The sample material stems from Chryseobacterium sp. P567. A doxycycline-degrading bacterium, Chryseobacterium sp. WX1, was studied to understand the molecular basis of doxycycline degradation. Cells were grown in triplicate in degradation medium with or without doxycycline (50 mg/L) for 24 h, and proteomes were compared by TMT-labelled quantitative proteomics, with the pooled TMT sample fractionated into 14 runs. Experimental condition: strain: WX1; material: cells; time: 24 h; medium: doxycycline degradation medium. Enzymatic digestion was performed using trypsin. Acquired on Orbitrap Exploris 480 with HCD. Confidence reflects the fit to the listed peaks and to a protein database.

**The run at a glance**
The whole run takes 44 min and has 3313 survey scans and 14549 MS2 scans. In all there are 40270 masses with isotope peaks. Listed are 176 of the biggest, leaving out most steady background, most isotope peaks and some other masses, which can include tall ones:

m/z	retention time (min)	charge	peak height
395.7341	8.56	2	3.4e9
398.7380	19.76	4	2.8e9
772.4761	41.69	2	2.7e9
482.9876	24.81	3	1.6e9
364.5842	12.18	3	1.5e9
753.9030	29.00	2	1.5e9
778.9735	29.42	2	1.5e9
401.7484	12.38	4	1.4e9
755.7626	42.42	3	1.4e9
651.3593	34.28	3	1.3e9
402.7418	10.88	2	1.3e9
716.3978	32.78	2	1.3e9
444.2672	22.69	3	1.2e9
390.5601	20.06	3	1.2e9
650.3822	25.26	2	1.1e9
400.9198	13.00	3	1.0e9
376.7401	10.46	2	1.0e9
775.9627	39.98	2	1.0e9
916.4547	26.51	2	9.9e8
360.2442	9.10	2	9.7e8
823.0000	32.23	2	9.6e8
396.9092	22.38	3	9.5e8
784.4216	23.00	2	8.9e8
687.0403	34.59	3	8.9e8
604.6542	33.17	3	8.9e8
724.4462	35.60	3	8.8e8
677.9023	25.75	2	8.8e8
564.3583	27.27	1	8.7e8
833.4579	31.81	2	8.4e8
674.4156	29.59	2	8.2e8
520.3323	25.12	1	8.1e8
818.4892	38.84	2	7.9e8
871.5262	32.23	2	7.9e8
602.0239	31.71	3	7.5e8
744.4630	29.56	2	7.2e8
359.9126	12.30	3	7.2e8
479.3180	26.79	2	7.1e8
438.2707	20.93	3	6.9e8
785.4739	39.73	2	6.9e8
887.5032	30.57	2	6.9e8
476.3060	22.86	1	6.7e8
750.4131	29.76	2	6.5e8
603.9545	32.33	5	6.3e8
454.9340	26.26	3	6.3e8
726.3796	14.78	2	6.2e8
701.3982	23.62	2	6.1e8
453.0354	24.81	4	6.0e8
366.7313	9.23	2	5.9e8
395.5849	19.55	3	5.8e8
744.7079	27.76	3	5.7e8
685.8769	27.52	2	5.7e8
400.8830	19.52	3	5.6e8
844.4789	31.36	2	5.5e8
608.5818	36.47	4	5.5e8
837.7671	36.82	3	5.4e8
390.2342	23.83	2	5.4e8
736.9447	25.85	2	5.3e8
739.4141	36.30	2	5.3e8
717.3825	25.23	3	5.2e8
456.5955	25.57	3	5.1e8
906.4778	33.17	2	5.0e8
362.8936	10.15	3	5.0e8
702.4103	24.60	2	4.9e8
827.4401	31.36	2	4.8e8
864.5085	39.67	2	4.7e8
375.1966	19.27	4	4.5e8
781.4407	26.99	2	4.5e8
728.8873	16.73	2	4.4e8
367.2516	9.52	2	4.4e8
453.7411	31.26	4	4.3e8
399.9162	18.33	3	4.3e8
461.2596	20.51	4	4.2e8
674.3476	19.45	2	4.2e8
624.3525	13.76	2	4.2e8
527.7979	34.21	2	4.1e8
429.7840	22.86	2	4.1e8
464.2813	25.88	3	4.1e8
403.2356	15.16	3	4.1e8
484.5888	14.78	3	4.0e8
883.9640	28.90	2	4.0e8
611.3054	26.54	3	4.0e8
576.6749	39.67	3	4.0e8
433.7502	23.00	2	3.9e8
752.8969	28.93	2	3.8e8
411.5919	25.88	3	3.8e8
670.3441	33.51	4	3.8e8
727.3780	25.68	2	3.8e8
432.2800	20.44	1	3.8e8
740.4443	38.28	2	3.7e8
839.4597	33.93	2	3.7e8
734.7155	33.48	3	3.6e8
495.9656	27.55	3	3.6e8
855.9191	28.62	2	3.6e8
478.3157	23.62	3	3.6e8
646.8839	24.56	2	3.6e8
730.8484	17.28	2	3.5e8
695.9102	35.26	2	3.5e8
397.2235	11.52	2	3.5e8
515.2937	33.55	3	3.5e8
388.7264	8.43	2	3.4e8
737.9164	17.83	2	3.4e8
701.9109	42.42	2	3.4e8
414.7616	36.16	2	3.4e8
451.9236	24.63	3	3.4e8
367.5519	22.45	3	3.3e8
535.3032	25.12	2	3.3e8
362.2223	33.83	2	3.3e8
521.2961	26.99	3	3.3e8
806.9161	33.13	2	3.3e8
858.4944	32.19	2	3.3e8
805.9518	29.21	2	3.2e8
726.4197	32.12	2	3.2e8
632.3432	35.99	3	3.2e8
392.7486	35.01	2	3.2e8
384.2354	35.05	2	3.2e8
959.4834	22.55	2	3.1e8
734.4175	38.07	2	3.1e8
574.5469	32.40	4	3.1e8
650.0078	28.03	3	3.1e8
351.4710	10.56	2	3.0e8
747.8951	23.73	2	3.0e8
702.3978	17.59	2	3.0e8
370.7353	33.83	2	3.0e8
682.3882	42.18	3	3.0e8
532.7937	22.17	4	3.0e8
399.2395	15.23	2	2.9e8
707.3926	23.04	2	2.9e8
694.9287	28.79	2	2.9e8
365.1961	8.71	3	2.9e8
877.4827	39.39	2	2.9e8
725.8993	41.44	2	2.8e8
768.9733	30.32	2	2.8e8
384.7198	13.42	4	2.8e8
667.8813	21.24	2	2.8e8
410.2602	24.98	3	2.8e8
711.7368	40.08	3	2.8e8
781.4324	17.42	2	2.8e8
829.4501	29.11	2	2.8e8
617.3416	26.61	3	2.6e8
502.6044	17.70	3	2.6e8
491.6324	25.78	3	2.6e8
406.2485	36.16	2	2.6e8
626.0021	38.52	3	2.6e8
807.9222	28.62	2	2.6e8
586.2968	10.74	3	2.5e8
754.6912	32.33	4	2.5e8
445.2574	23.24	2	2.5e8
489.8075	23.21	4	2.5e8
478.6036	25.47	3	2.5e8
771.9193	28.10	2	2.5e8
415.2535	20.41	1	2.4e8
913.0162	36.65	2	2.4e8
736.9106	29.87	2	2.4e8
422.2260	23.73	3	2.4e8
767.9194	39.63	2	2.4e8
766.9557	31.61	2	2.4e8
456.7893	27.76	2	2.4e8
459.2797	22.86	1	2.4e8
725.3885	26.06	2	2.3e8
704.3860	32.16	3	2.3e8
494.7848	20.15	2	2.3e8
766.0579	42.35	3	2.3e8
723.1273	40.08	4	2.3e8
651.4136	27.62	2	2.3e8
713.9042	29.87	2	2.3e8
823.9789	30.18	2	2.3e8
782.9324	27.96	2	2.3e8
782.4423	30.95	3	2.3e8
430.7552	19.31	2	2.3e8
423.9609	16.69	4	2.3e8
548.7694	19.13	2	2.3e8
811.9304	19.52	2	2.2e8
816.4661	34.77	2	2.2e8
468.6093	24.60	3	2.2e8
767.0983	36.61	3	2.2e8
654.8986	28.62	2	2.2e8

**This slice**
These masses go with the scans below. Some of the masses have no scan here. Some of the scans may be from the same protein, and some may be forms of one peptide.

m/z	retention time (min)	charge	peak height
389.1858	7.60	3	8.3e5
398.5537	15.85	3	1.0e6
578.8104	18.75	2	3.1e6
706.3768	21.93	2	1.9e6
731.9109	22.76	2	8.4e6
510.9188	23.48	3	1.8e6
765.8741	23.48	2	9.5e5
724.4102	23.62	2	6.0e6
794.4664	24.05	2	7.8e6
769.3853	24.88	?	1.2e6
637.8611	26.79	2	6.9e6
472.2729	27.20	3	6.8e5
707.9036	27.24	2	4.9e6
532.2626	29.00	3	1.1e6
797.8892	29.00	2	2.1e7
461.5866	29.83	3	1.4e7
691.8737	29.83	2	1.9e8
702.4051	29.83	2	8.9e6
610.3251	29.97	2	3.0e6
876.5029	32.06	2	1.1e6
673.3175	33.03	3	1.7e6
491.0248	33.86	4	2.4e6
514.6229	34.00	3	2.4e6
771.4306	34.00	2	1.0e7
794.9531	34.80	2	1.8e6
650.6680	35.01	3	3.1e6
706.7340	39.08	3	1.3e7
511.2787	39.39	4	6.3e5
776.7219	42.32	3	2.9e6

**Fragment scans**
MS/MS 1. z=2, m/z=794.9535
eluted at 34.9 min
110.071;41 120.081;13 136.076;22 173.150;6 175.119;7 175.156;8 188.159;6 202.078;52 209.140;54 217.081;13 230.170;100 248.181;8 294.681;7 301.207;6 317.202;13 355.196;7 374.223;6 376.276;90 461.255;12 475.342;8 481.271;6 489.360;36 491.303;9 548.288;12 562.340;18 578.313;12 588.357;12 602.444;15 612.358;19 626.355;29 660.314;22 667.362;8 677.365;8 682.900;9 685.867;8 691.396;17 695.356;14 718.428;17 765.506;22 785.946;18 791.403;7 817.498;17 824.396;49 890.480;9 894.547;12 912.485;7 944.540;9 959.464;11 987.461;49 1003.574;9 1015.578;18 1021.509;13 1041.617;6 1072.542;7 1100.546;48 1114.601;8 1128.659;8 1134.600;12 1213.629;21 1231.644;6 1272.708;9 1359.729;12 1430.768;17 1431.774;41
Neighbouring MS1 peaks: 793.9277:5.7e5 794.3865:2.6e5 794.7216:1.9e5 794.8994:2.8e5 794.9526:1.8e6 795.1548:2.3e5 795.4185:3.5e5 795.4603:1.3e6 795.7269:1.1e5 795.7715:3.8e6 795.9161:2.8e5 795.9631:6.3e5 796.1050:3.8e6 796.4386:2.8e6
Explained peaks: 376.276 is y1, 489.360 is y2, 602.444 is y3, 765.506 is y4, 894.547 is y5, 1041.617 is y6, 1128.659 is y7, 1272.708 is y9, 317.202 is b1, 374.223 is b2, 461.255 is b3, 548.288 is b4, 695.356 is b5, 824.396 is b6, 987.461 is b7, 1100.546 is b8, 1213.629 is b9, 667.362 is a5, 959.464 is a7, 785.946 is prec-H2O(2+), 120.081 is imm F, 136.076 is imm Y, 230.170 is cleaved tag
Putative peptide: [+229.1629]-SGSSFEYIIK[+229.1629]
Estimated confidence: 0.99
Alternative assignments: none
Source protein: Efflux RND transporter permease subunit (EU348_22145, A0A411DTR5, Chryseobacterium indologenes)

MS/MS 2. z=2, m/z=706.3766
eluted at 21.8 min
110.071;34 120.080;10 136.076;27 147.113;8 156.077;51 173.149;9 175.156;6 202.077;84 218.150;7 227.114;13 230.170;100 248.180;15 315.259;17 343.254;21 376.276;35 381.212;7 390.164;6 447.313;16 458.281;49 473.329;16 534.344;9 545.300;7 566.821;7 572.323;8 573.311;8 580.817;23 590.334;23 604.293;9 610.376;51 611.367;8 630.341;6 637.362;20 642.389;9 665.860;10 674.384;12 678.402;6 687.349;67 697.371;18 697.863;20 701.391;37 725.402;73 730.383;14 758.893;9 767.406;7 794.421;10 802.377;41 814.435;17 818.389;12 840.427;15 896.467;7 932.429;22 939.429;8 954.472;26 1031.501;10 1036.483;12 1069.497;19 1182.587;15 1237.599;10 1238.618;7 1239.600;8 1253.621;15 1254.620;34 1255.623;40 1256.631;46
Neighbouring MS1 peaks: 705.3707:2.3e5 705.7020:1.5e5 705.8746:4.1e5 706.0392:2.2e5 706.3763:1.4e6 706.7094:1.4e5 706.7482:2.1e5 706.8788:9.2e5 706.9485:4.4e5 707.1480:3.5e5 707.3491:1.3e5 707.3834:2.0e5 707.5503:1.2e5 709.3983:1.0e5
Explained peaks: 376.276 is y1, 447.313 is y2, 610.376 is y3, 725.402 is y4, 840.427 is y5, 954.472 is y6, 1069.497 is y7, 343.254 is b1, 458.281 is b2, 572.323 is b3, 687.349 is b4, 802.377 is b5, 1036.483 is b7, 315.259 is a1, 697.371 is prec-H2O(2+), 697.863 is prec-NH3(2+), 136.076 is imm Y, 230.170 is cleaved tag
Putative peptide: [+229.1629]-LDNN[+0.9840]DYAK[+229.1629]
Estimated confidence: 0.99
Alternative assignments: none
Source protein: DUF4595 domain-containing protein (EU348_03610, A0A411DIX2, Chryseobacterium indologenes)

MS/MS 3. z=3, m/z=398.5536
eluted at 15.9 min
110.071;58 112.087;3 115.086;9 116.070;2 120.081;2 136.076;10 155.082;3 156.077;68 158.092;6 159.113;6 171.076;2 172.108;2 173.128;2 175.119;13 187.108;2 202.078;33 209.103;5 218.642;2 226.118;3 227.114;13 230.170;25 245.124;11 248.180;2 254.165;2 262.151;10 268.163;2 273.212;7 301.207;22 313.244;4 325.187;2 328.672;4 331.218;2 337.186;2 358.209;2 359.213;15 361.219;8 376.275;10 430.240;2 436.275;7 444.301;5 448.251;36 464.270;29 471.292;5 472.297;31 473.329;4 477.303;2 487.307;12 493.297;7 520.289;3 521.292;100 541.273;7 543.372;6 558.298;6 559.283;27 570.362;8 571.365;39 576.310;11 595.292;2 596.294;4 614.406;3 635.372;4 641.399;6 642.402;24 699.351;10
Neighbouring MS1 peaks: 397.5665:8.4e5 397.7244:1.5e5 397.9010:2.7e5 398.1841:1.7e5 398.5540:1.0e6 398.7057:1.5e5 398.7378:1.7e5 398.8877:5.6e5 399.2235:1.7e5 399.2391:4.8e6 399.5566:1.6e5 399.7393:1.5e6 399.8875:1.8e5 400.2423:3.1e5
Explained peaks: 175.119 is y1, 262.151 is y2, 361.219 is y3, 448.251 is y4, 576.310 is y5, 337.186 is y6(2+), 301.207 is b1, 464.270 is b2, 521.292 is b3, 158.092 is y1-NH3, 245.124 is y2-NH3, 172.108 is y3-H2O(2+), 430.240 is y4-H2O, 558.298 is y5-H2O, 559.283 is y5-NH3, 328.672 is y6-NH3(2+), 273.212 is a1, 436.275 is a2, 493.297 is a3, 155.082 is internal GP, 159.113 is internal SV-CO, 187.108 is internal SV, 226.118 is internal PQ, 112.087 is imm R-NH3, 136.076 is imm Y, 230.170 is cleaved tag
Putative peptide: [+229.1629]-AYGPQSVSR
Estimated confidence: 0.99
Alternative assignments: none
Source protein: Efflux RND transporter permease subunit (EU348_22145, A0A411DTR5, Chryseobacterium indologenes)

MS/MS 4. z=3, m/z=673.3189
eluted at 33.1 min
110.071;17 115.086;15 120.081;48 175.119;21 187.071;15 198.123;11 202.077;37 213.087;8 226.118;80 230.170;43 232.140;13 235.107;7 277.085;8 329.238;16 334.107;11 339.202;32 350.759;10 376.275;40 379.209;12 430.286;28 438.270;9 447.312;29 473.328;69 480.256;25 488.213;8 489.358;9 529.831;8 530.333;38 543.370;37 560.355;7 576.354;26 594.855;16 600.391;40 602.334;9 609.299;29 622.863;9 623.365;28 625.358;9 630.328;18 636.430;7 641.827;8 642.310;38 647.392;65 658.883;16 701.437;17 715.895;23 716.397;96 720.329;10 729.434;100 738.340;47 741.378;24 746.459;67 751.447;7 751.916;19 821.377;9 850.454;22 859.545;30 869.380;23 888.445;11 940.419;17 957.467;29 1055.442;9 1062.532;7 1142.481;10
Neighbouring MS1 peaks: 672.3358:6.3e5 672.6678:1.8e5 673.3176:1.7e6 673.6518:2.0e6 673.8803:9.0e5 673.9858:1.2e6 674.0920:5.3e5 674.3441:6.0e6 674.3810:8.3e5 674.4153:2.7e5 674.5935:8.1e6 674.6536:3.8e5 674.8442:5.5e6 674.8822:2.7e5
Explained peaks: 175.119 is y1, 232.140 is y2, 379.209 is y3, 480.256 is y4, 609.299 is y5, 738.340 is y6, 869.380 is y7, 940.419 is y8, 1055.442 is y9, 1142.481 is y10, 329.238 is b1, 430.286 is b2, 543.370 is b3, 600.391 is b4, 729.434 is b5, 720.329 is y6-H2O, 701.437 is a5, 334.107 is internal GEM[+15.9949], 120.081 is imm F, 230.170 is cleaved tag
Putative peptide: [+229.1629]-VTLGEM[+15.9949]SDAMEETFGR
Estimated confidence: 0.99
Alternative assignments: none
Source protein: a variant or close relative of methylmalonyl-CoA mutase (EU348_13470, A0A411DP90, Chryseobacterium indologenes)

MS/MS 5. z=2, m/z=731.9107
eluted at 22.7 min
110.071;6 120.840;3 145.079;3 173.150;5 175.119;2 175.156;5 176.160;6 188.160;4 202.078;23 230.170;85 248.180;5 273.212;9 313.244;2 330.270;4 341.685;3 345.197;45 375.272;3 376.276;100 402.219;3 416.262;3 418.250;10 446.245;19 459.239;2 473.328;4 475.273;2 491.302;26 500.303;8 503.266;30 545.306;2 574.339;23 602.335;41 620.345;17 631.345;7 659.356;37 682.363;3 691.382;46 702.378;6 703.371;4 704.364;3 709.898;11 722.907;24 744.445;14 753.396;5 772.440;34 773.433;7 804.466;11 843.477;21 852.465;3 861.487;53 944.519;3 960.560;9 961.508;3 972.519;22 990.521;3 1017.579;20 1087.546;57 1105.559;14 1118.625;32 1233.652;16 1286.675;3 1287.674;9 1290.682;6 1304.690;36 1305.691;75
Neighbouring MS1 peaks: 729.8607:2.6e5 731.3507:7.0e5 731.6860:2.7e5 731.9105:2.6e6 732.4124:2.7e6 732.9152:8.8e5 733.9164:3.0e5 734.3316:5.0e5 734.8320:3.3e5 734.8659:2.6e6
Explained peaks: 376.276 is y1, 491.302 is y2, 620.345 is y3, 691.382 is y4, 804.466 is y5, 861.487 is y6, 960.560 is y7, 1017.579 is y8, 1118.625 is y9, 345.197 is b1, 446.245 is b2, 503.266 is b3, 602.335 is b4, 659.356 is b5, 772.440 is b6, 843.477 is b7, 972.519 is b8, 1087.546 is b9, 418.250 is a2, 475.273 is a3, 574.339 is a4, 744.445 is a6, 944.519 is a8, 722.907 is prec-H2O(2+), 230.170 is cleaved tag
Putative peptide: [+229.1629]-DTGVGIAEDK[+229.1629]
Estimated confidence: 0.99
Alternative assignments: none
Source protein: histidine kinase (EG352_05675, A0AAD1DUP2, Chryseobacterium indologenes)

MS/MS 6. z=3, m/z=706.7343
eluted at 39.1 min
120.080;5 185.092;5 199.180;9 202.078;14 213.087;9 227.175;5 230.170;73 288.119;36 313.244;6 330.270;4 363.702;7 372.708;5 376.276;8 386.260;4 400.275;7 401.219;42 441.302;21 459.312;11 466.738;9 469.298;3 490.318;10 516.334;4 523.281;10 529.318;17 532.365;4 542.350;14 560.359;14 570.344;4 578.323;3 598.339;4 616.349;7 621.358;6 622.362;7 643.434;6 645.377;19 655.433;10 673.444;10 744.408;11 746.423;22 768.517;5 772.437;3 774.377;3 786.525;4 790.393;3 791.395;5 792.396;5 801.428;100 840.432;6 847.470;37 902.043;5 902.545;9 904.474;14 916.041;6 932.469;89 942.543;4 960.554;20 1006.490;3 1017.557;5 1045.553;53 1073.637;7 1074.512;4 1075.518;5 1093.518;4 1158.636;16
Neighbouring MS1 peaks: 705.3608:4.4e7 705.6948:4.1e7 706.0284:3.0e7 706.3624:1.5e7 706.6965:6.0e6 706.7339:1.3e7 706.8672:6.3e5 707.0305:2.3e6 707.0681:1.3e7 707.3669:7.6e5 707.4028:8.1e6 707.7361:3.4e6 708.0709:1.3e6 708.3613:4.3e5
Explained peaks: 288.119 is y3, 645.377 is y4, 746.423 is y5, 847.470 is y6, 960.554 is y7, 1073.637 is y8, 400.275 is b2, 529.318 is b3, 616.349 is b4, 744.408 is b5, 801.428 is b6, 932.469 is b7, 1045.553 is b8, 1158.636 is b9, 916.041 is b13(2+), 942.543 is y7-H2O, 598.339 is b4-H2O, 904.474 is a7, 1017.557 is a8, 185.092 is internal PD-CO, 199.180 is internal LL-CO, 213.087 is internal PD, 227.175 is internal LL, 441.302 is internal TK[+229.1629]-H2O, 459.312 is internal TK[+229.1629], 542.350 is internal TTK[+229.1629]-H2O, 560.359 is internal TTK[+229.1629], 570.344 is internal K[+229.1629]PD, 673.444 is internal LTTK[+229.1629], 230.170 is cleaved tag
Putative peptide: [+229.1629]-GIESQGMLLLTTK[+229.1629]PDG
Estimated confidence: 0.99
Alternative assignments: none
Source protein: Methionine--tRNA ligase (metG, A0A411DLZ0, Chryseobacterium indologenes)

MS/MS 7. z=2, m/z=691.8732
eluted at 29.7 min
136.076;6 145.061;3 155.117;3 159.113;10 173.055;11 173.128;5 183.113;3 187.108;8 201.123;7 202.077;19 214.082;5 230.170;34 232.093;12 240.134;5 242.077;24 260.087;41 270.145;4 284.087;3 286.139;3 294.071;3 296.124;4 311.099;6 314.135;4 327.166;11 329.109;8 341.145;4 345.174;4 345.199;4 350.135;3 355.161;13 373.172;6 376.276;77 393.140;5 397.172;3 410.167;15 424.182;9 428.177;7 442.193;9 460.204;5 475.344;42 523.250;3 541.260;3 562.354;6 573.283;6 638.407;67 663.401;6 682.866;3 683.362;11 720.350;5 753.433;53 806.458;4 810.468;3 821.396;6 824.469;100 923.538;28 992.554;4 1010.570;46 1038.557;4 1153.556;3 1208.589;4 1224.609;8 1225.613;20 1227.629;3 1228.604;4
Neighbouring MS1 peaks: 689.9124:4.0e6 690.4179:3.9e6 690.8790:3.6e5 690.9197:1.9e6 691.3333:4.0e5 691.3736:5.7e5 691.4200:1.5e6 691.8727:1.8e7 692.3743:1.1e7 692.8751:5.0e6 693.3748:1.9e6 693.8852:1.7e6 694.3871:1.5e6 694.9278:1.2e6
Explained peaks: 376.276 is y1, 562.354 is y2, 663.401 is y3, 810.468 is y4, 1038.557 is y6, 345.199 is b1, 573.283 is b3, 720.350 is b4, 821.396 is b5, 682.866 is prec-H2O(2+), 683.362 is prec-NH3(2+), 230.170 is cleaved tag
Putative peptide: [+229.1629]-DNNFTWK[+229.1629]
Estimated confidence: 0.90
Alternative assignments: none
Source protein: Methionine--tRNA ligase (metG, A0A411DLZ0, Chryseobacterium indologenes)

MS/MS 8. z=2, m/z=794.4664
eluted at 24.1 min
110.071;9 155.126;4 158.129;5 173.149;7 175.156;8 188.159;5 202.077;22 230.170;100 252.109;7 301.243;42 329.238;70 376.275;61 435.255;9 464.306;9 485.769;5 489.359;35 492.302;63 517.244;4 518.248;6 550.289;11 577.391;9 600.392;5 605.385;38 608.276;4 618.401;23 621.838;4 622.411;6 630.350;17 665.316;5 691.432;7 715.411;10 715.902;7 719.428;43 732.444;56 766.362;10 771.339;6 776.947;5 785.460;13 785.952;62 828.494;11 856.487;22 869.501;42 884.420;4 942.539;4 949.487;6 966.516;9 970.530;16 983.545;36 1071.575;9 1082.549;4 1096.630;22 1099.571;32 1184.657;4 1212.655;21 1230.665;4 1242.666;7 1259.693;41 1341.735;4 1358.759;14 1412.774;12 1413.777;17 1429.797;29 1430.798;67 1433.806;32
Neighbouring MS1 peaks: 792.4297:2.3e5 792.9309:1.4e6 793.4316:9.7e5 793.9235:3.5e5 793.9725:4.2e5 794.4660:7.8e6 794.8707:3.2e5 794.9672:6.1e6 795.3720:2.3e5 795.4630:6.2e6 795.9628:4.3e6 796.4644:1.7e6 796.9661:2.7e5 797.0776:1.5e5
Explained peaks: 376.275 is y1, 489.359 is y2, 618.401 is y3, 732.444 is y4, 869.501 is y5, 435.255 is y5(2+), 983.545 is y6, 1096.630 is y7, 1259.693 is y8, 630.350 is y8(2+), 329.238 is b1, 492.302 is b2, 605.385 is b3, 719.428 is b4, 856.487 is b5, 970.530 is b6, 485.769 is b6(2+), 1099.571 is b7, 550.289 is b7(2+), 1212.655 is b8, 600.392 is y3-H2O, 715.411 is y4-NH3, 966.516 is y6-NH3, 1242.666 is y8-NH3, 621.838 is y8-NH3(2+), 1082.549 is b7-NH3, 301.243 is a1, 464.306 is a2, 577.391 is a3, 691.432 is a4, 828.494 is a5, 942.539 is a6, 1071.575 is a7, 1184.657 is a8, 785.460 is prec-H2O(2+), 785.952 is prec-NH3(2+), 252.109 is internal NH, 110.071 is imm H, 230.170 is cleaved tag
Putative peptide: [+229.1629]-VYLNHNEIK[+229.1629]
Estimated confidence: 0.99
Alternative assignments: none
Source protein: 3-oxoacyl-[acyl-carrier-protein] synthase 2 (fabF, A0A411DRI8, Chryseobacterium indologenes)

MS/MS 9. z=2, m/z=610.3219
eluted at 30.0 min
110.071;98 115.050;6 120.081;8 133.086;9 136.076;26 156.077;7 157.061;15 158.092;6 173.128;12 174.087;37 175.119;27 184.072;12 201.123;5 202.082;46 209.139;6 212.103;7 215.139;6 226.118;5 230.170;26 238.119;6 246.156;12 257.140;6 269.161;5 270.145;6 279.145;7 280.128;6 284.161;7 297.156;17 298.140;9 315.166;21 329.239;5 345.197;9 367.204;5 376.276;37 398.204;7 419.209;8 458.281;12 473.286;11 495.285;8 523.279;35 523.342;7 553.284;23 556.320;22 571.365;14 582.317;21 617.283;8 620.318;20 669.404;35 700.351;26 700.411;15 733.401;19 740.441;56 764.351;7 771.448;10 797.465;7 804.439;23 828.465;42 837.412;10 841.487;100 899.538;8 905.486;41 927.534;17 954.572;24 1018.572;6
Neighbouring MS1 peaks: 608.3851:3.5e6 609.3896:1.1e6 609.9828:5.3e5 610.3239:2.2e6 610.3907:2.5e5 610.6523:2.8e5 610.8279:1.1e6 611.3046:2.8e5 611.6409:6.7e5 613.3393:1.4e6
Explained peaks: 175.119 is y1, 246.156 is y2, 473.286 is y4, 620.318 is y5, 733.401 is y6, 367.204 is y6(2+), 804.439 is y7, 905.486 is y8, 1018.572 is y9, 202.082 is b2, 315.166 is b3, 158.092 is y1-NH3, 556.320 is y5-CH4SO, 669.404 is y6-CH4SO, 740.441 is y7-CH4SO, 841.487 is y8-CH4SO, 954.572 is y9-CH4SO, 184.072 is b2-H2O, 297.156 is b3-H2O, 298.140 is b3-NH3, 398.204 is b4-H2O, 174.087 is a2
Putative peptide: NSLTALM[+15.9949]NLAR
Estimated confidence: 0.90
Alternative assignments: none
Source protein: Methionine--tRNA ligase (metG, A0A411DLZ0, Chryseobacterium indologenes)

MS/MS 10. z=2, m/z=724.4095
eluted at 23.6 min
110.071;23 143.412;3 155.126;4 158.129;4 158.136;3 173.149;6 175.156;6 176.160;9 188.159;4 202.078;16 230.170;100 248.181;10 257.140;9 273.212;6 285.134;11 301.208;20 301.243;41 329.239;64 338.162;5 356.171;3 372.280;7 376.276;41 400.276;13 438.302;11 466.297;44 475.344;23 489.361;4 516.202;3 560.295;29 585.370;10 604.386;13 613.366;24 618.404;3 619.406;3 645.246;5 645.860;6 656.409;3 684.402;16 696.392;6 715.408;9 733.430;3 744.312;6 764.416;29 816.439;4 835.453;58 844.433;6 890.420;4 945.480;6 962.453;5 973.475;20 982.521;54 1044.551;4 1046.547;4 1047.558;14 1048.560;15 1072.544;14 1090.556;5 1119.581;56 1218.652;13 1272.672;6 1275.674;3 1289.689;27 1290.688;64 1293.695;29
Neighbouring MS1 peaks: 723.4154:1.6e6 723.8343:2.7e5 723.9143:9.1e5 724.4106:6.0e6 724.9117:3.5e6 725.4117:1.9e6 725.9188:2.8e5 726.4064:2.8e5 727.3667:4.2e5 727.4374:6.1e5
Explained peaks: 376.276 is y1, 475.344 is y2, 604.386 is y3, 764.416 is y4, 835.453 is y5, 982.521 is y6, 1119.581 is y7, 560.295 is y7(2+), 329.239 is b1, 466.297 is b2, 613.366 is b3, 684.402 is b4, 844.433 is b5, 973.475 is b6, 1072.544 is b7, 301.243 is a1, 438.302 is a2, 585.370 is a3, 656.409 is a4, 816.439 is a5, 945.480 is a6, 1044.551 is a7, 715.408 is prec-H2O(2+), 257.140 is internal HF-CO, 285.134 is internal HF, 356.171 is internal HFA, 516.202 is internal HFAC[+57.0215], 110.071 is imm H, 230.170 is cleaved tag
Putative peptide: [+229.1629]-VHFAC[+57.0215]EVK[+229.1629]
Estimated confidence: 0.99
Alternative assignments: none
Source protein: 3-oxoacyl-[acyl-carrier-protein] synthase 2 (fabF, A0A411DRI8, Chryseobacterium indologenes)

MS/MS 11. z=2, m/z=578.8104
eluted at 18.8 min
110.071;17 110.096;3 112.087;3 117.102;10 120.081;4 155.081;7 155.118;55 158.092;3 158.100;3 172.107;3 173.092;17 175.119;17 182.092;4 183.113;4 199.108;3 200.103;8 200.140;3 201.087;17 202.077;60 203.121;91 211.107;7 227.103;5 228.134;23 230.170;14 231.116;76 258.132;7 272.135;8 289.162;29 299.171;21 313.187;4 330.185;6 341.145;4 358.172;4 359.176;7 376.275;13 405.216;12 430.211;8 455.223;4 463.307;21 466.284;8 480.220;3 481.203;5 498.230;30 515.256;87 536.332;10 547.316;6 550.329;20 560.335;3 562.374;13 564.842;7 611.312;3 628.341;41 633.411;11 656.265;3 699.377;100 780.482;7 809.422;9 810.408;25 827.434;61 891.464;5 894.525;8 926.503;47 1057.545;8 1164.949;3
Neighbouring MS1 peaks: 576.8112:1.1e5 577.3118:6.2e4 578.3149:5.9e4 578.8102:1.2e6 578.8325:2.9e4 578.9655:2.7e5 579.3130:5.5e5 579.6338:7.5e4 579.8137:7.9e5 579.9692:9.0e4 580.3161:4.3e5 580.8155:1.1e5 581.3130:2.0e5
Explained peaks: 175.119 is y1, 289.162 is y2, 515.256 is y4, 628.341 is y5, 699.377 is y6, 827.434 is y7, 926.503 is y8, 1057.545 is y9, 231.116 is b2, 330.185 is b3, 158.092 is y1-NH3, 272.135 is y2-NH3, 498.230 is y4-NH3, 611.312 is y5-NH3, 809.422 is y7-H2O, 810.408 is y7-NH3, 405.216 is y7-H2O(2+), 203.121 is a2, 172.107 is internal QA-CO, 199.108 is internal PE-CO, 200.103 is internal QA, 200.140 is internal VQ-CO, 227.103 is internal PE, 228.134 is internal VQ, 299.171 is internal VQA, 313.187 is internal QAL, 341.145 is internal PEN, 359.176 is internal MVQ, 430.211 is internal MVQA, 112.087 is imm R-NH3
Putative peptide: VMVQALPENR
Estimated confidence: 0.99
Alternative assignments: none
Source protein: Efflux RND transporter permease subunit (EU348_22145, A0A411DTR5, Chryseobacterium indologenes)

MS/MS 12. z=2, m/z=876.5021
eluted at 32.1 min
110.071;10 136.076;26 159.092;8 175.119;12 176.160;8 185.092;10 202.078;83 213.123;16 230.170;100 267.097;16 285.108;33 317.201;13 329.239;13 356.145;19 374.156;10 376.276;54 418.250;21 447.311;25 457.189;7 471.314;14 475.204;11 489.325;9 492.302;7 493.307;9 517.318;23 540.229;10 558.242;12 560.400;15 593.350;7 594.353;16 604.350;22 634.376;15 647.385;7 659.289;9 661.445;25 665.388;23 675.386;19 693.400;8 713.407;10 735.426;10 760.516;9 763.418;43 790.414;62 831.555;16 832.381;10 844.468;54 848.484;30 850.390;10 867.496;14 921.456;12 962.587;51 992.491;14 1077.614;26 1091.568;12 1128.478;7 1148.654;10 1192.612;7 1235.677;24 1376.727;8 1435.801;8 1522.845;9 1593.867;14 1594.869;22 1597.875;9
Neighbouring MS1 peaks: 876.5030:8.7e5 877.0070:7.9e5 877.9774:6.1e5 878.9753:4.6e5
Explained peaks: 376.276 is y1, 447.311 is y2, 560.400 is y3, 661.445 is y4, 760.516 is y5, 831.555 is y6, 962.587 is y7, 1077.614 is y8, 1148.654 is y9, 1235.677 is y10, 1435.801 is y12, 317.201 is b1, 418.250 is b2, 517.318 is b3, 604.350 is b4, 675.386 is b5, 790.414 is b6, 921.456 is b7, 992.491 is b8, 1091.568 is b9, 1192.612 is b10, 1376.727 is b12, 489.325 is a3, 867.496 is prec-H2O(2+), 230.170 is cleaved tag
Putative peptide: [+229.1629]-STVSAN[+0.9840]MAVTLAK[+229.1629]
Estimated confidence: 0.99
Alternative assignments: none
Source protein: Iron-sulfur cluster carrier protein (EU348_04785, A0A411DJG5, Chryseobacterium indologenes)

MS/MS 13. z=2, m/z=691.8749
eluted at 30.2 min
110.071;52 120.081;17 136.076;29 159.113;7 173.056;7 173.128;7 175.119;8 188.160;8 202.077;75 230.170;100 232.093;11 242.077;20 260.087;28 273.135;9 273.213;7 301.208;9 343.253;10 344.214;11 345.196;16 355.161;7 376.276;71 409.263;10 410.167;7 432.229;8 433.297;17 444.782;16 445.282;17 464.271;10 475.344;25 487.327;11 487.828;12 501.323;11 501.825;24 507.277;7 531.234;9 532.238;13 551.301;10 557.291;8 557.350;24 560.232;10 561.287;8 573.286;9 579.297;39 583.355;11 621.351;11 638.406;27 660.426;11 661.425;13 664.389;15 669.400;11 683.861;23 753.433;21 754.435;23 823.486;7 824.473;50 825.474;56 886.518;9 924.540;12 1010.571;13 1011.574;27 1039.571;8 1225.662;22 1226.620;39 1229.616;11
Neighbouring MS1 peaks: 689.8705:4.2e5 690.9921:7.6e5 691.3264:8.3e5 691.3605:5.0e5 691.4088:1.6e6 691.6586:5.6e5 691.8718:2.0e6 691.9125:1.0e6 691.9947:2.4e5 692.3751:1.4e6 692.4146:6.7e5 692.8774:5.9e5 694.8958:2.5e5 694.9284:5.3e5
The same precursor as scan 7. Recurring here: that scan's b1, b3 and y1.
Explained peaks: 376.276 is y1, 345.196 is b1, 573.286 is b3, 120.081 is imm F, 230.170 is cleaved tag
Putative peptide: [+229.1629]-DNNFTWK[+229.1629]
Estimated confidence: 0.85
Alternative assignments: other (0.15)
Source protein: Methionine--tRNA ligase (metG, A0A411DLZ0, Chryseobacterium indologenes)

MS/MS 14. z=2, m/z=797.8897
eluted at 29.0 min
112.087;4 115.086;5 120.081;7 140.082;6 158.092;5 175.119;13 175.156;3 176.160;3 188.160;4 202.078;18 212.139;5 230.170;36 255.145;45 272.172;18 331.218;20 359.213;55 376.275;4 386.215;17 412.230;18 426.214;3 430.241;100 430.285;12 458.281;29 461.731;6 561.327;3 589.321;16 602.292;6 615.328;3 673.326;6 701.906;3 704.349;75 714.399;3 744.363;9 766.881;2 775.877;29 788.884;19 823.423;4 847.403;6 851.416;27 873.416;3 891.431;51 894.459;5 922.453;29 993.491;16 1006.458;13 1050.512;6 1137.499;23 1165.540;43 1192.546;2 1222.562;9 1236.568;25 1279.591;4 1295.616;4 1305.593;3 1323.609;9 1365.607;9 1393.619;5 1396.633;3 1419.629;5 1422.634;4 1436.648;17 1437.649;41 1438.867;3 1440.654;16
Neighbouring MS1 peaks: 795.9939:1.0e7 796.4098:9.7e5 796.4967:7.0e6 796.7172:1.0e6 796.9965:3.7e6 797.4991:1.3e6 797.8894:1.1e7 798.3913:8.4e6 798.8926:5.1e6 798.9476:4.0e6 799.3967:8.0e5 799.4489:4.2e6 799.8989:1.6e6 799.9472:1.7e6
Explained peaks: 175.119 is y1, 272.172 is y2, 430.241 is y4, 602.292 is y6, 673.326 is y7, 744.363 is y8, 891.431 is y9, 1006.458 is y10, 1137.499 is y11, 1236.568 is y12, 359.213 is b1, 458.281 is b2, 589.321 is b3, 704.349 is b4, 851.416 is b5, 922.453 is b6, 993.491 is b7, 1050.512 is b8, 1165.540 is b9, 1222.562 is b10, 1323.609 is b11, 158.092 is y1-NH3, 255.145 is y2-NH3, 412.230 is y4-H2O, 873.416 is y9-H2O, 1305.593 is b11-H2O, 331.218 is a1, 430.285 is a2, 561.327 is a3, 823.423 is a5, 894.459 is a6, 1295.616 is a11, 788.884 is prec-H2O(2+), 112.087 is imm R-NH3, 120.081 is imm F, 230.170 is cleaved tag
Putative peptide: [+229.1629]-EVMDFAAGDGTPR
Estimated confidence: 0.99
Alternative assignments: none
Source protein: 3-oxoacyl-[acyl-carrier-protein] synthase 2 (fabF, A0A411DRI8, Chryseobacterium indologenes)

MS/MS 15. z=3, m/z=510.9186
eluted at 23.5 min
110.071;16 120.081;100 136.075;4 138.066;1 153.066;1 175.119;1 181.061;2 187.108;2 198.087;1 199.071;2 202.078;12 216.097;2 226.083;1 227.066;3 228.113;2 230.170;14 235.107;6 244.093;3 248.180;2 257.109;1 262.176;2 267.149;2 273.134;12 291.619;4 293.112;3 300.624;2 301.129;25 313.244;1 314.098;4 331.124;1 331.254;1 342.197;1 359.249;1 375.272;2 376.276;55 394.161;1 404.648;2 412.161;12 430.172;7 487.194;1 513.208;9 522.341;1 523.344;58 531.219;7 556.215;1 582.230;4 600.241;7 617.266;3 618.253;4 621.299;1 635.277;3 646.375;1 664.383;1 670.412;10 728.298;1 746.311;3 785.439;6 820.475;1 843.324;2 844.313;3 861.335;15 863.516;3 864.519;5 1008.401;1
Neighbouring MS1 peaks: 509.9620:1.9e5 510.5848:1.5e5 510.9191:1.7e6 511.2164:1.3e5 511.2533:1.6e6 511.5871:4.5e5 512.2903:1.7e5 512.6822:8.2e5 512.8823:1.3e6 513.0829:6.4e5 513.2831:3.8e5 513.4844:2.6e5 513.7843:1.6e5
Explained peaks: 376.276 is y1, 523.344 is y2, 262.176 is y2(2+), 670.412 is y3, 785.439 is y4, 301.129 is b2, 430.172 is b3, 531.219 is b4, 618.253 is b5, 746.311 is b6, 861.335 is b7, 1008.401 is b8, 359.249 is y1-NH3, 412.161 is b3-H2O, 513.208 is b4-H2O, 257.109 is b4-H2O(2+), 600.241 is b5-H2O, 300.624 is b5-H2O(2+), 728.298 is b6-H2O, 843.324 is b7-H2O, 844.313 is b7-NH3, 273.134 is a2, 198.087 is internal SQ-H2O, 216.097 is internal SQ, 244.093 is internal QD, 293.112 is internal YE, 331.124 is internal SQD, 394.161 is internal YET, 110.071 is imm H, 120.081 is imm F, 136.075 is imm Y, 230.170 is cleaved tag
Putative peptide: HYETSQDFFK[+229.1629]
Estimated confidence: 0.99
Alternative assignments: none
Source protein: Methionine--tRNA ligase (metG, A0A411DLZ0, Chryseobacterium indologenes)

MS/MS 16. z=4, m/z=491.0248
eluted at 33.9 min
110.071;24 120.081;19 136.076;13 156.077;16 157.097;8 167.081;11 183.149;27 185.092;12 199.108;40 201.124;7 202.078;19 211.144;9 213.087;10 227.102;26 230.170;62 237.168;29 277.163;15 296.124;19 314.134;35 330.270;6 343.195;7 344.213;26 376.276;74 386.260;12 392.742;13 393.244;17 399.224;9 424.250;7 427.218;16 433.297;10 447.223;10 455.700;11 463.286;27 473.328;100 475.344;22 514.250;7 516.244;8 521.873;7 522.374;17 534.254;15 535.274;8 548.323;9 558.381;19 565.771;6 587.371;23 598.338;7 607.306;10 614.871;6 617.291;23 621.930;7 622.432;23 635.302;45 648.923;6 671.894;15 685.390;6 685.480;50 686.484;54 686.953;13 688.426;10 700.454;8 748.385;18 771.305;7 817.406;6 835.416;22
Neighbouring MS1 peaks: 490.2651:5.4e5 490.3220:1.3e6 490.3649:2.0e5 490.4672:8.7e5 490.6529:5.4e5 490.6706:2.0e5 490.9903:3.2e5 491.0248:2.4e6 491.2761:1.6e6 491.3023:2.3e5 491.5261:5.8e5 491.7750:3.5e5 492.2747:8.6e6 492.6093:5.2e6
Explained peaks: 376.276 is y1, 473.328 is y2, 237.168 is y2(2+), 587.371 is y3, 700.454 is y4, 447.223 is b2, 534.254 is b3, 635.302 is b4, 748.385 is b5, 835.416 is b6, 463.286 is y6-NH3(2+), 516.244 is b3-H2O, 617.291 is b4-H2O, 817.406 is b6-H2O, 607.306 is a4, 296.124 is internal PSE-H2O, 314.134 is internal PSE, 399.224 is internal TLSP, 427.218 is internal PSEL, 230.170 is cleaved tag
Putative peptide: [+229.1629]-C[+57.0215]GSTLSPSELINPK[+229.1629]
Estimated confidence: 0.99
Alternative assignments: none
Source protein: Methionine--tRNA ligase (metG, A0A411DLZ0, Chryseobacterium indologenes)

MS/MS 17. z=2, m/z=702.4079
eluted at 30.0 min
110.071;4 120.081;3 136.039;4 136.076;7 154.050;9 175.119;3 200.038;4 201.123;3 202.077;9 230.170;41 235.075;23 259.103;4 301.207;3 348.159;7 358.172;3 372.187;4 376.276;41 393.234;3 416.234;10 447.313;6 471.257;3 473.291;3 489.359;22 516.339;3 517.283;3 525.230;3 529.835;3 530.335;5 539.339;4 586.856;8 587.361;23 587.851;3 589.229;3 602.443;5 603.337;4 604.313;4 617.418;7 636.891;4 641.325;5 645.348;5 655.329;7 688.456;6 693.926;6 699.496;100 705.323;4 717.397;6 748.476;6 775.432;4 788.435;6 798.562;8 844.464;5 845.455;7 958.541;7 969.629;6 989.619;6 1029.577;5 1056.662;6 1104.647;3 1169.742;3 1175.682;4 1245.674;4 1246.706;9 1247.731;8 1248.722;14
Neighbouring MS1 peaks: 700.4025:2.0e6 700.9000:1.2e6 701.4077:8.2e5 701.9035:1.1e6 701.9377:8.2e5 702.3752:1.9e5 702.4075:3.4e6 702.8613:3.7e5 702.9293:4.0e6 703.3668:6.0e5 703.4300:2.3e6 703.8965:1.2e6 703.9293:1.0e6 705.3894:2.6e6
Explained peaks: 376.276 is y1, 489.359 is y2, 602.443 is y3, 699.496 is y4, 798.562 is y5, 969.629 is y7, 1056.662 is y8, 1169.742 is y9, 235.075 is b2, 348.159 is b3, 705.323 is b7, 589.229 is b6-NH3, 641.325 is b7-CH4SO, 201.123 is internal LS, 259.103 is internal SGN, 358.172 is internal SGNV, 372.187 is internal LSGN, 230.170 is cleaved tag
Putative peptide: SM[+15.9949]LSGNVPILK[+229.1629]
Estimated confidence: 0.99
Alternative assignments: none
Source protein: Methionine--tRNA ligase (metG, A0A411DLZ0, Chryseobacterium indologenes)

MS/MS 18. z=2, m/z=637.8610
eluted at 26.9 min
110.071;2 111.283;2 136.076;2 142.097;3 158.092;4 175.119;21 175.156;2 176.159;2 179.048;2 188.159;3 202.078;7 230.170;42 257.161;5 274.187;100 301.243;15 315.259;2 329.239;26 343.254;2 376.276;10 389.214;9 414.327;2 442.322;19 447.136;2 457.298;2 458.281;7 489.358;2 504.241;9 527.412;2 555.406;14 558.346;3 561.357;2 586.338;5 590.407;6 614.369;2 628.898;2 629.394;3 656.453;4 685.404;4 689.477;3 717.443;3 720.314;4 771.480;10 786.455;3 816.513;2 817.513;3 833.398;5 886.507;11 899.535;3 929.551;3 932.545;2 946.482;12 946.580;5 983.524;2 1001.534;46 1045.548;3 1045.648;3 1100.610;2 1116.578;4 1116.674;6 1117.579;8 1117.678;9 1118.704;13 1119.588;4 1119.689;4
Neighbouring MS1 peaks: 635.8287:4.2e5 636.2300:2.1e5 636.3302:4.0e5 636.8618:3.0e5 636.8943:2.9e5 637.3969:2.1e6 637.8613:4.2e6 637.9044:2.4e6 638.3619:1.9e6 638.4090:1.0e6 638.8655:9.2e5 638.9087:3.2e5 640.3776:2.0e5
Explained peaks: 175.119 is y1, 274.187 is y2, 389.214 is y3, 504.241 is y4, 720.314 is y6, 833.398 is y7, 946.482 is y8, 329.239 is b1, 442.322 is b2, 555.406 is b3, 656.453 is b4, 771.480 is b5, 886.507 is b6, 1001.534 is b7, 1100.610 is b8, 158.092 is y1-NH3, 257.161 is y2-NH3, 983.524 is b7-H2O, 301.243 is a1, 414.327 is a2, 527.412 is a3, 447.136 is internal TDDD, 230.170 is cleaved tag
Putative peptide: [+229.1629]-VLITDDDVR
Estimated confidence: 0.99
Alternative assignments: none
Source protein: histidine kinase (EG352_05675, A0AAD1DUP2, Chryseobacterium indologenes)

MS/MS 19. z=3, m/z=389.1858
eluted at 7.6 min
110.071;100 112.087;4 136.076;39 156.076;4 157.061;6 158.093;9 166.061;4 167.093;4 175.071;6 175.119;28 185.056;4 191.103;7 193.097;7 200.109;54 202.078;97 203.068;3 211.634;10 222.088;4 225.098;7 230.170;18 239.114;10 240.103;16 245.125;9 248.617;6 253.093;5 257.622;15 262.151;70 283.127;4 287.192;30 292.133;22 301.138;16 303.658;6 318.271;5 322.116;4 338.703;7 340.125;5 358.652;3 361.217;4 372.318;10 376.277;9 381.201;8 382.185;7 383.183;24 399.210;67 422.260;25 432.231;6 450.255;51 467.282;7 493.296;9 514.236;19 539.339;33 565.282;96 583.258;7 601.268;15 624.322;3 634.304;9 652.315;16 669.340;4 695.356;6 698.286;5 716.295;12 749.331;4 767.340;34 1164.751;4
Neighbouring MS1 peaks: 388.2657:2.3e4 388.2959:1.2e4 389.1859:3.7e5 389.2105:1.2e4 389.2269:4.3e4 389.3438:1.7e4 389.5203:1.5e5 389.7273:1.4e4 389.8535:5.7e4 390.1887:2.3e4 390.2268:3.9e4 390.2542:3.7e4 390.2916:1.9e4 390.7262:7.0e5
Explained peaks: 175.119 is y1, 262.151 is y2, 399.210 is y3, 200.109 is y3(2+), 514.236 is y4, 257.622 is y4(2+), 601.268 is y5, 301.138 is y5(2+), 716.295 is y6, 358.652 is y6(2+), 287.192 is b1, 450.255 is b2, 565.282 is b3, 652.315 is b4, 767.340 is b5, 158.093 is y1-NH3, 245.125 is y2-NH3, 381.201 is y3-H2O, 382.185 is y3-NH3, 191.103 is y3-H2O(2+), 248.617 is y4-H2O(2+), 583.258 is y5-H2O, 292.133 is y5-H2O(2+), 698.286 is y6-H2O, 634.304 is b4-H2O, 749.331 is b5-H2O, 422.260 is a2, 624.322 is a4, 383.183 is prec-H2O(3+), 175.071 is internal DS-CO, 185.056 is internal DS-H2O, 203.068 is internal DS, 225.098 is internal HS, 253.093 is internal DH, 322.116 is internal SDH-H2O, 340.125 is internal SDH, 110.071 is imm H, 112.087 is imm R-NH3, 136.076 is imm Y, 230.170 is cleaved tag
Putative peptide: [+229.1629]-GYDSDHSR
Estimated confidence: 0.99
Alternative assignments: none
Source protein: methylmalonyl-CoA mutase (EU348_13470, A0A411DP90, Chryseobacterium indologenes)

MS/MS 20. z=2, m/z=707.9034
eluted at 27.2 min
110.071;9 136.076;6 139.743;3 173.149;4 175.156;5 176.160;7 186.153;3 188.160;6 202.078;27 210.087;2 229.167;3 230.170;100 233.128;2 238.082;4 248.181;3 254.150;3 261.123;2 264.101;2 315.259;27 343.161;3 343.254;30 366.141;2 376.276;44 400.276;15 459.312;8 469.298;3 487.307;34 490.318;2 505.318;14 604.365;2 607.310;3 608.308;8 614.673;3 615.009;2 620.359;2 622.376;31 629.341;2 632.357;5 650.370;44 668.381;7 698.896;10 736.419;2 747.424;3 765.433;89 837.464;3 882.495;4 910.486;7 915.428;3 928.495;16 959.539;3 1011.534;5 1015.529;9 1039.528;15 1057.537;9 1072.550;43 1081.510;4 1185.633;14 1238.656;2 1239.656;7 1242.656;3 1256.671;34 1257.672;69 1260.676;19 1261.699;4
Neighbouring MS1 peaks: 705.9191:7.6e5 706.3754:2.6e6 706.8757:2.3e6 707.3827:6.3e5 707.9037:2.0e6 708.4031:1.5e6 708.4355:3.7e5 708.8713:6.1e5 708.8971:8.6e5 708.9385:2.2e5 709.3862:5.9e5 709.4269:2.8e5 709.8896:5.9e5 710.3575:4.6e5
Explained peaks: 376.276 is y1, 505.318 is y2, 668.381 is y3, 765.433 is y4, 928.495 is y5, 1015.529 is y6, 1072.550 is y7, 343.254 is b1, 400.276 is b2, 487.307 is b3, 650.370 is b4, 747.424 is b5, 910.486 is b6, 1039.528 is b7, 469.298 is b3-H2O, 632.357 is b4-H2O, 315.259 is a1, 459.312 is a3, 622.376 is a4, 882.495 is a6, 1011.534 is a7, 698.896 is prec-H2O(2+), 233.128 is internal YP-CO, 261.123 is internal YP, 136.076 is imm Y, 230.170 is cleaved tag
Putative peptide: [+229.1629]-IGSYPYEK[+229.1629]
Estimated confidence: 0.99
Alternative assignments: none
Source protein: Glycerol acyltransferase (AOB46_09110, A0A0N0ZUQ9, Chryseobacterium indologenes)

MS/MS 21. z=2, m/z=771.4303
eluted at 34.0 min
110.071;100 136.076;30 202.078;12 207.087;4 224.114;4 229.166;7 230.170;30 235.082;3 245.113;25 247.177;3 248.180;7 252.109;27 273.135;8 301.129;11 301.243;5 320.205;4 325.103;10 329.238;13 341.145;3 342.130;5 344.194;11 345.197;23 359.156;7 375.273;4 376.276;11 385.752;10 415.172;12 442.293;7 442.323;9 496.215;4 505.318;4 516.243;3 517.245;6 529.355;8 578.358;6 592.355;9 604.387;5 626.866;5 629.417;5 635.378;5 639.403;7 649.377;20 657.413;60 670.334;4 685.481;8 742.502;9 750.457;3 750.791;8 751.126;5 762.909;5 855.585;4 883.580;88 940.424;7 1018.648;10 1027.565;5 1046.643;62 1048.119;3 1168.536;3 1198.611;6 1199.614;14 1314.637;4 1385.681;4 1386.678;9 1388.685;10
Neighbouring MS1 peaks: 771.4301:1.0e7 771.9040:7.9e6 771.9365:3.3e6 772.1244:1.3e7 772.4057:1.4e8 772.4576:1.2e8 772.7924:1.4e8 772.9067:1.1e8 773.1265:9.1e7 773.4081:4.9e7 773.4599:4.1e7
Explained peaks: 245.113 is y2, 359.156 is y3, 496.215 is y4, 329.238 is b1, 442.323 is b2, 529.355 is b3, 657.413 is b4, 883.580 is b6, 1046.643 is b7, 592.355 is b8(2+), 649.377 is b9(2+), 341.145 is y3-H2O, 342.130 is y3-NH3, 639.403 is b4-H2O, 301.243 is a1, 629.417 is a4, 855.585 is a6, 1018.648 is a7, 762.909 is prec-NH3(2+), 224.114 is internal HN-CO, 252.109 is internal HN, 273.135 is internal YH-CO, 301.129 is internal YH, 415.172 is internal YHN, 110.071 is imm H, 136.076 is imm Y, 230.170 is cleaved tag
Putative peptide: [+229.1629]-VISQIIYHNPE
Estimated confidence: 0.99
Alternative assignments: none
Source protein: SH3 domain-containing protein (EU348_03785, A0A411DJ95, Chryseobacterium indologenes)

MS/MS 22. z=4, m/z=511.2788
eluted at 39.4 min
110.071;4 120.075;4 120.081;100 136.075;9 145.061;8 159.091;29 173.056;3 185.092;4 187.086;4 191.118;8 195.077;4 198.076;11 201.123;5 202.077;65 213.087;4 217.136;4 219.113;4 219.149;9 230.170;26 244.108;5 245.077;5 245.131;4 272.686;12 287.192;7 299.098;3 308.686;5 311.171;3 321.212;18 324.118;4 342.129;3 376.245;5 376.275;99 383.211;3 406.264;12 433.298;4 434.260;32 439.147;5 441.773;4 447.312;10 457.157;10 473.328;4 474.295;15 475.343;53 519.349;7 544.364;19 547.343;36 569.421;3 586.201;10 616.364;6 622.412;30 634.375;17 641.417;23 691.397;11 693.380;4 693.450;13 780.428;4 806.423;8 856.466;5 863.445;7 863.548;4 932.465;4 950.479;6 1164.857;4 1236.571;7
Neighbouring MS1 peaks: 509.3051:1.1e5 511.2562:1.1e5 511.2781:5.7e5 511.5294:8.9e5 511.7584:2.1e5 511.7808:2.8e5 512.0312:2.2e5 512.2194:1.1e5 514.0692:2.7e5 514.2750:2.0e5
Explained peaks: 376.275 is y1, 475.343 is y2, 622.412 is y3, 693.450 is y4, 863.548 is y6, 287.192 is b1, 434.260 is b2, 547.343 is b3, 634.375 is b4, 691.397 is b5, 806.423 is b6, 863.445 is b7, 950.479 is b8, 1236.571 is b11, 616.364 is b4-H2O, 932.465 is b8-H2O, 406.264 is a2, 519.349 is a3, 145.061 is internal SG, 173.056 is internal GN[+0.9840], 191.118 is internal AF-CO, 201.123 is internal LS, 219.113 is internal AF, 120.081 is imm F, 230.170 is cleaved tag
Putative peptide: [+229.1629]-GFLSGN[+0.9840]GSNN[+0.9840]GLAFVK[+229.1629]
Estimated confidence: 0.85
Alternative assignments: [+229.1629]-GFLSGN[+0.9840]GSN[+0.9840]NGLAFVK[+229.1629] (0.10)
The doubt is over which residue is modified.
Source protein: Efflux RND transporter permease subunit (EU348_22145, A0A411DTR5, Chryseobacterium indologenes)

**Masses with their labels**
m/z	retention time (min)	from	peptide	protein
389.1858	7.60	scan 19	[+229.1629]-GYDSDHSR	methylmalonyl-CoA mutase (A0A411DP90)
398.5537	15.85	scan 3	[+229.1629]-AYGPQSVSR	Efflux RND transporter permease subunit (A0A411DTR5)
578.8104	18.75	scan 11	VMVQALPENR	Efflux RND transporter permease subunit (A0A411DTR5)
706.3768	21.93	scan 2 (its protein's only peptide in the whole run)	[+229.1629]-LDNN[+0.9840]DYAK[+229.1629]	DUF4595 domain-containing protein (A0A411DIX2) (rests on one peptide)
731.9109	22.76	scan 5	[+229.1629]-DTGVGIAEDK[+229.1629]	histidine kinase (A0AAD1DUP2)
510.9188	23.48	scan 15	HYETSQDFFK[+229.1629]	metG
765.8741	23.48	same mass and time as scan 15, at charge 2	HYETSQDFFK[+229.1629]	metG
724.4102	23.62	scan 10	[+229.1629]-VHFAC[+57.0215]EVK[+229.1629]	fabF
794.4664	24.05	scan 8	[+229.1629]-VYLNHNEIK[+229.1629]	fabF
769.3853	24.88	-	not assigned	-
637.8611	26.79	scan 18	[+229.1629]-VLITDDDVR	histidine kinase (A0AAD1DUP2)
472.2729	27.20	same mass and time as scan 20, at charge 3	[+229.1629]-IGSYPYEK[+229.1629]	Glycerol acyltransferase (A0A0N0ZUQ9)
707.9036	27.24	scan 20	[+229.1629]-IGSYPYEK[+229.1629]	Glycerol acyltransferase (A0A0N0ZUQ9)
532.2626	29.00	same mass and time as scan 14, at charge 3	[+229.1629]-EVMDFAAGDGTPR	fabF
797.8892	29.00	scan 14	[+229.1629]-EVMDFAAGDGTPR	fabF
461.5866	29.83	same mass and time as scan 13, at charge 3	[+229.1629]-DNNFTWK[+229.1629]	metG
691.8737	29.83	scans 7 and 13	[+229.1629]-DNNFTWK[+229.1629]	metG
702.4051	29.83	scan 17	SM[+15.9949]LSGNVPILK[+229.1629]	metG
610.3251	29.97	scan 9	NSLTALM[+15.9949]NLAR	metG
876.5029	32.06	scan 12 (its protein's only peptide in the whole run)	[+229.1629]-STVSAN[+0.9840]MAVTLAK[+229.1629]	Iron-sulfur cluster carrier protein (A0A411DJG5) (rests on one peptide)
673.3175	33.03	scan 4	[+229.1629]-VTLGEM[+15.9949]SDAMEETFGR	a variant or close relative of methylmalonyl-CoA mutase (A0A411DP90)
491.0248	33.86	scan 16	[+229.1629]-C[+57.0215]GSTLSPSELINPK[+229.1629]	metG
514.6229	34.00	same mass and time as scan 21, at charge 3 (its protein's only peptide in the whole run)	[+229.1629]-VISQIIYHNPE	SH3 domain-containing protein (A0A411DJ95) (rests on one peptide)
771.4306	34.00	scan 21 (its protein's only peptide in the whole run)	[+229.1629]-VISQIIYHNPE	SH3 domain-containing protein (A0A411DJ95) (rests on one peptide)
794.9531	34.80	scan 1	[+229.1629]-SGSSFEYIIK[+229.1629]	Efflux RND transporter permease subunit (A0A411DTR5)
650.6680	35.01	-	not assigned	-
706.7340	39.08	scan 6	[+229.1629]-GIESQGMLLLTTK[+229.1629]PDG	metG
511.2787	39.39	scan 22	[+229.1629]-GFLSGN[+0.9840]GSNN[+0.9840]GLAFVK[+229.1629] (site uncertain)	Efflux RND transporter permease subunit (A0A411DTR5)
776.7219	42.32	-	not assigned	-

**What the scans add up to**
- Scans 1, 3, 11 and 22: 4 peptides of Efflux RND transporter permease subunit (EU348_22145, A0A411DTR5, Chryseobacterium indologenes). These scans cover residues 224-233, 616-631, 771-780 and 810-818 of its 1048 residues.
- Scans 4 and 19: 2 peptides of methylmalonyl-CoA mutase (EU348_13470, A0A411DP90, Chryseobacterium indologenes) or of its close relatives.
- Scans 5 and 18: 2 peptides of histidine kinase (EG352_05675, A0AAD1DUP2, Chryseobacterium indologenes). These scans cover residues 685-694 and 1083-1091 of its 1202 residues.
- Scans 6, 7, 9, 13, 15, 16 and 17: 6 peptides of Methionine--tRNA ligase (metG, A0A411DLZ0, Chryseobacterium indologenes). These scans cover residues 101-110, 160-184, 371-377, 441-451 and 644-659 of its 678 residues.
- Scans 8, 10 and 14: 3 peptides of 3-oxoacyl-[acyl-carrier-protein] synthase 2 (fabF, A0A411DRI8, Chryseobacterium indologenes). These scans cover residues 46-53, 59-67 and 116-128 of its 413 residues.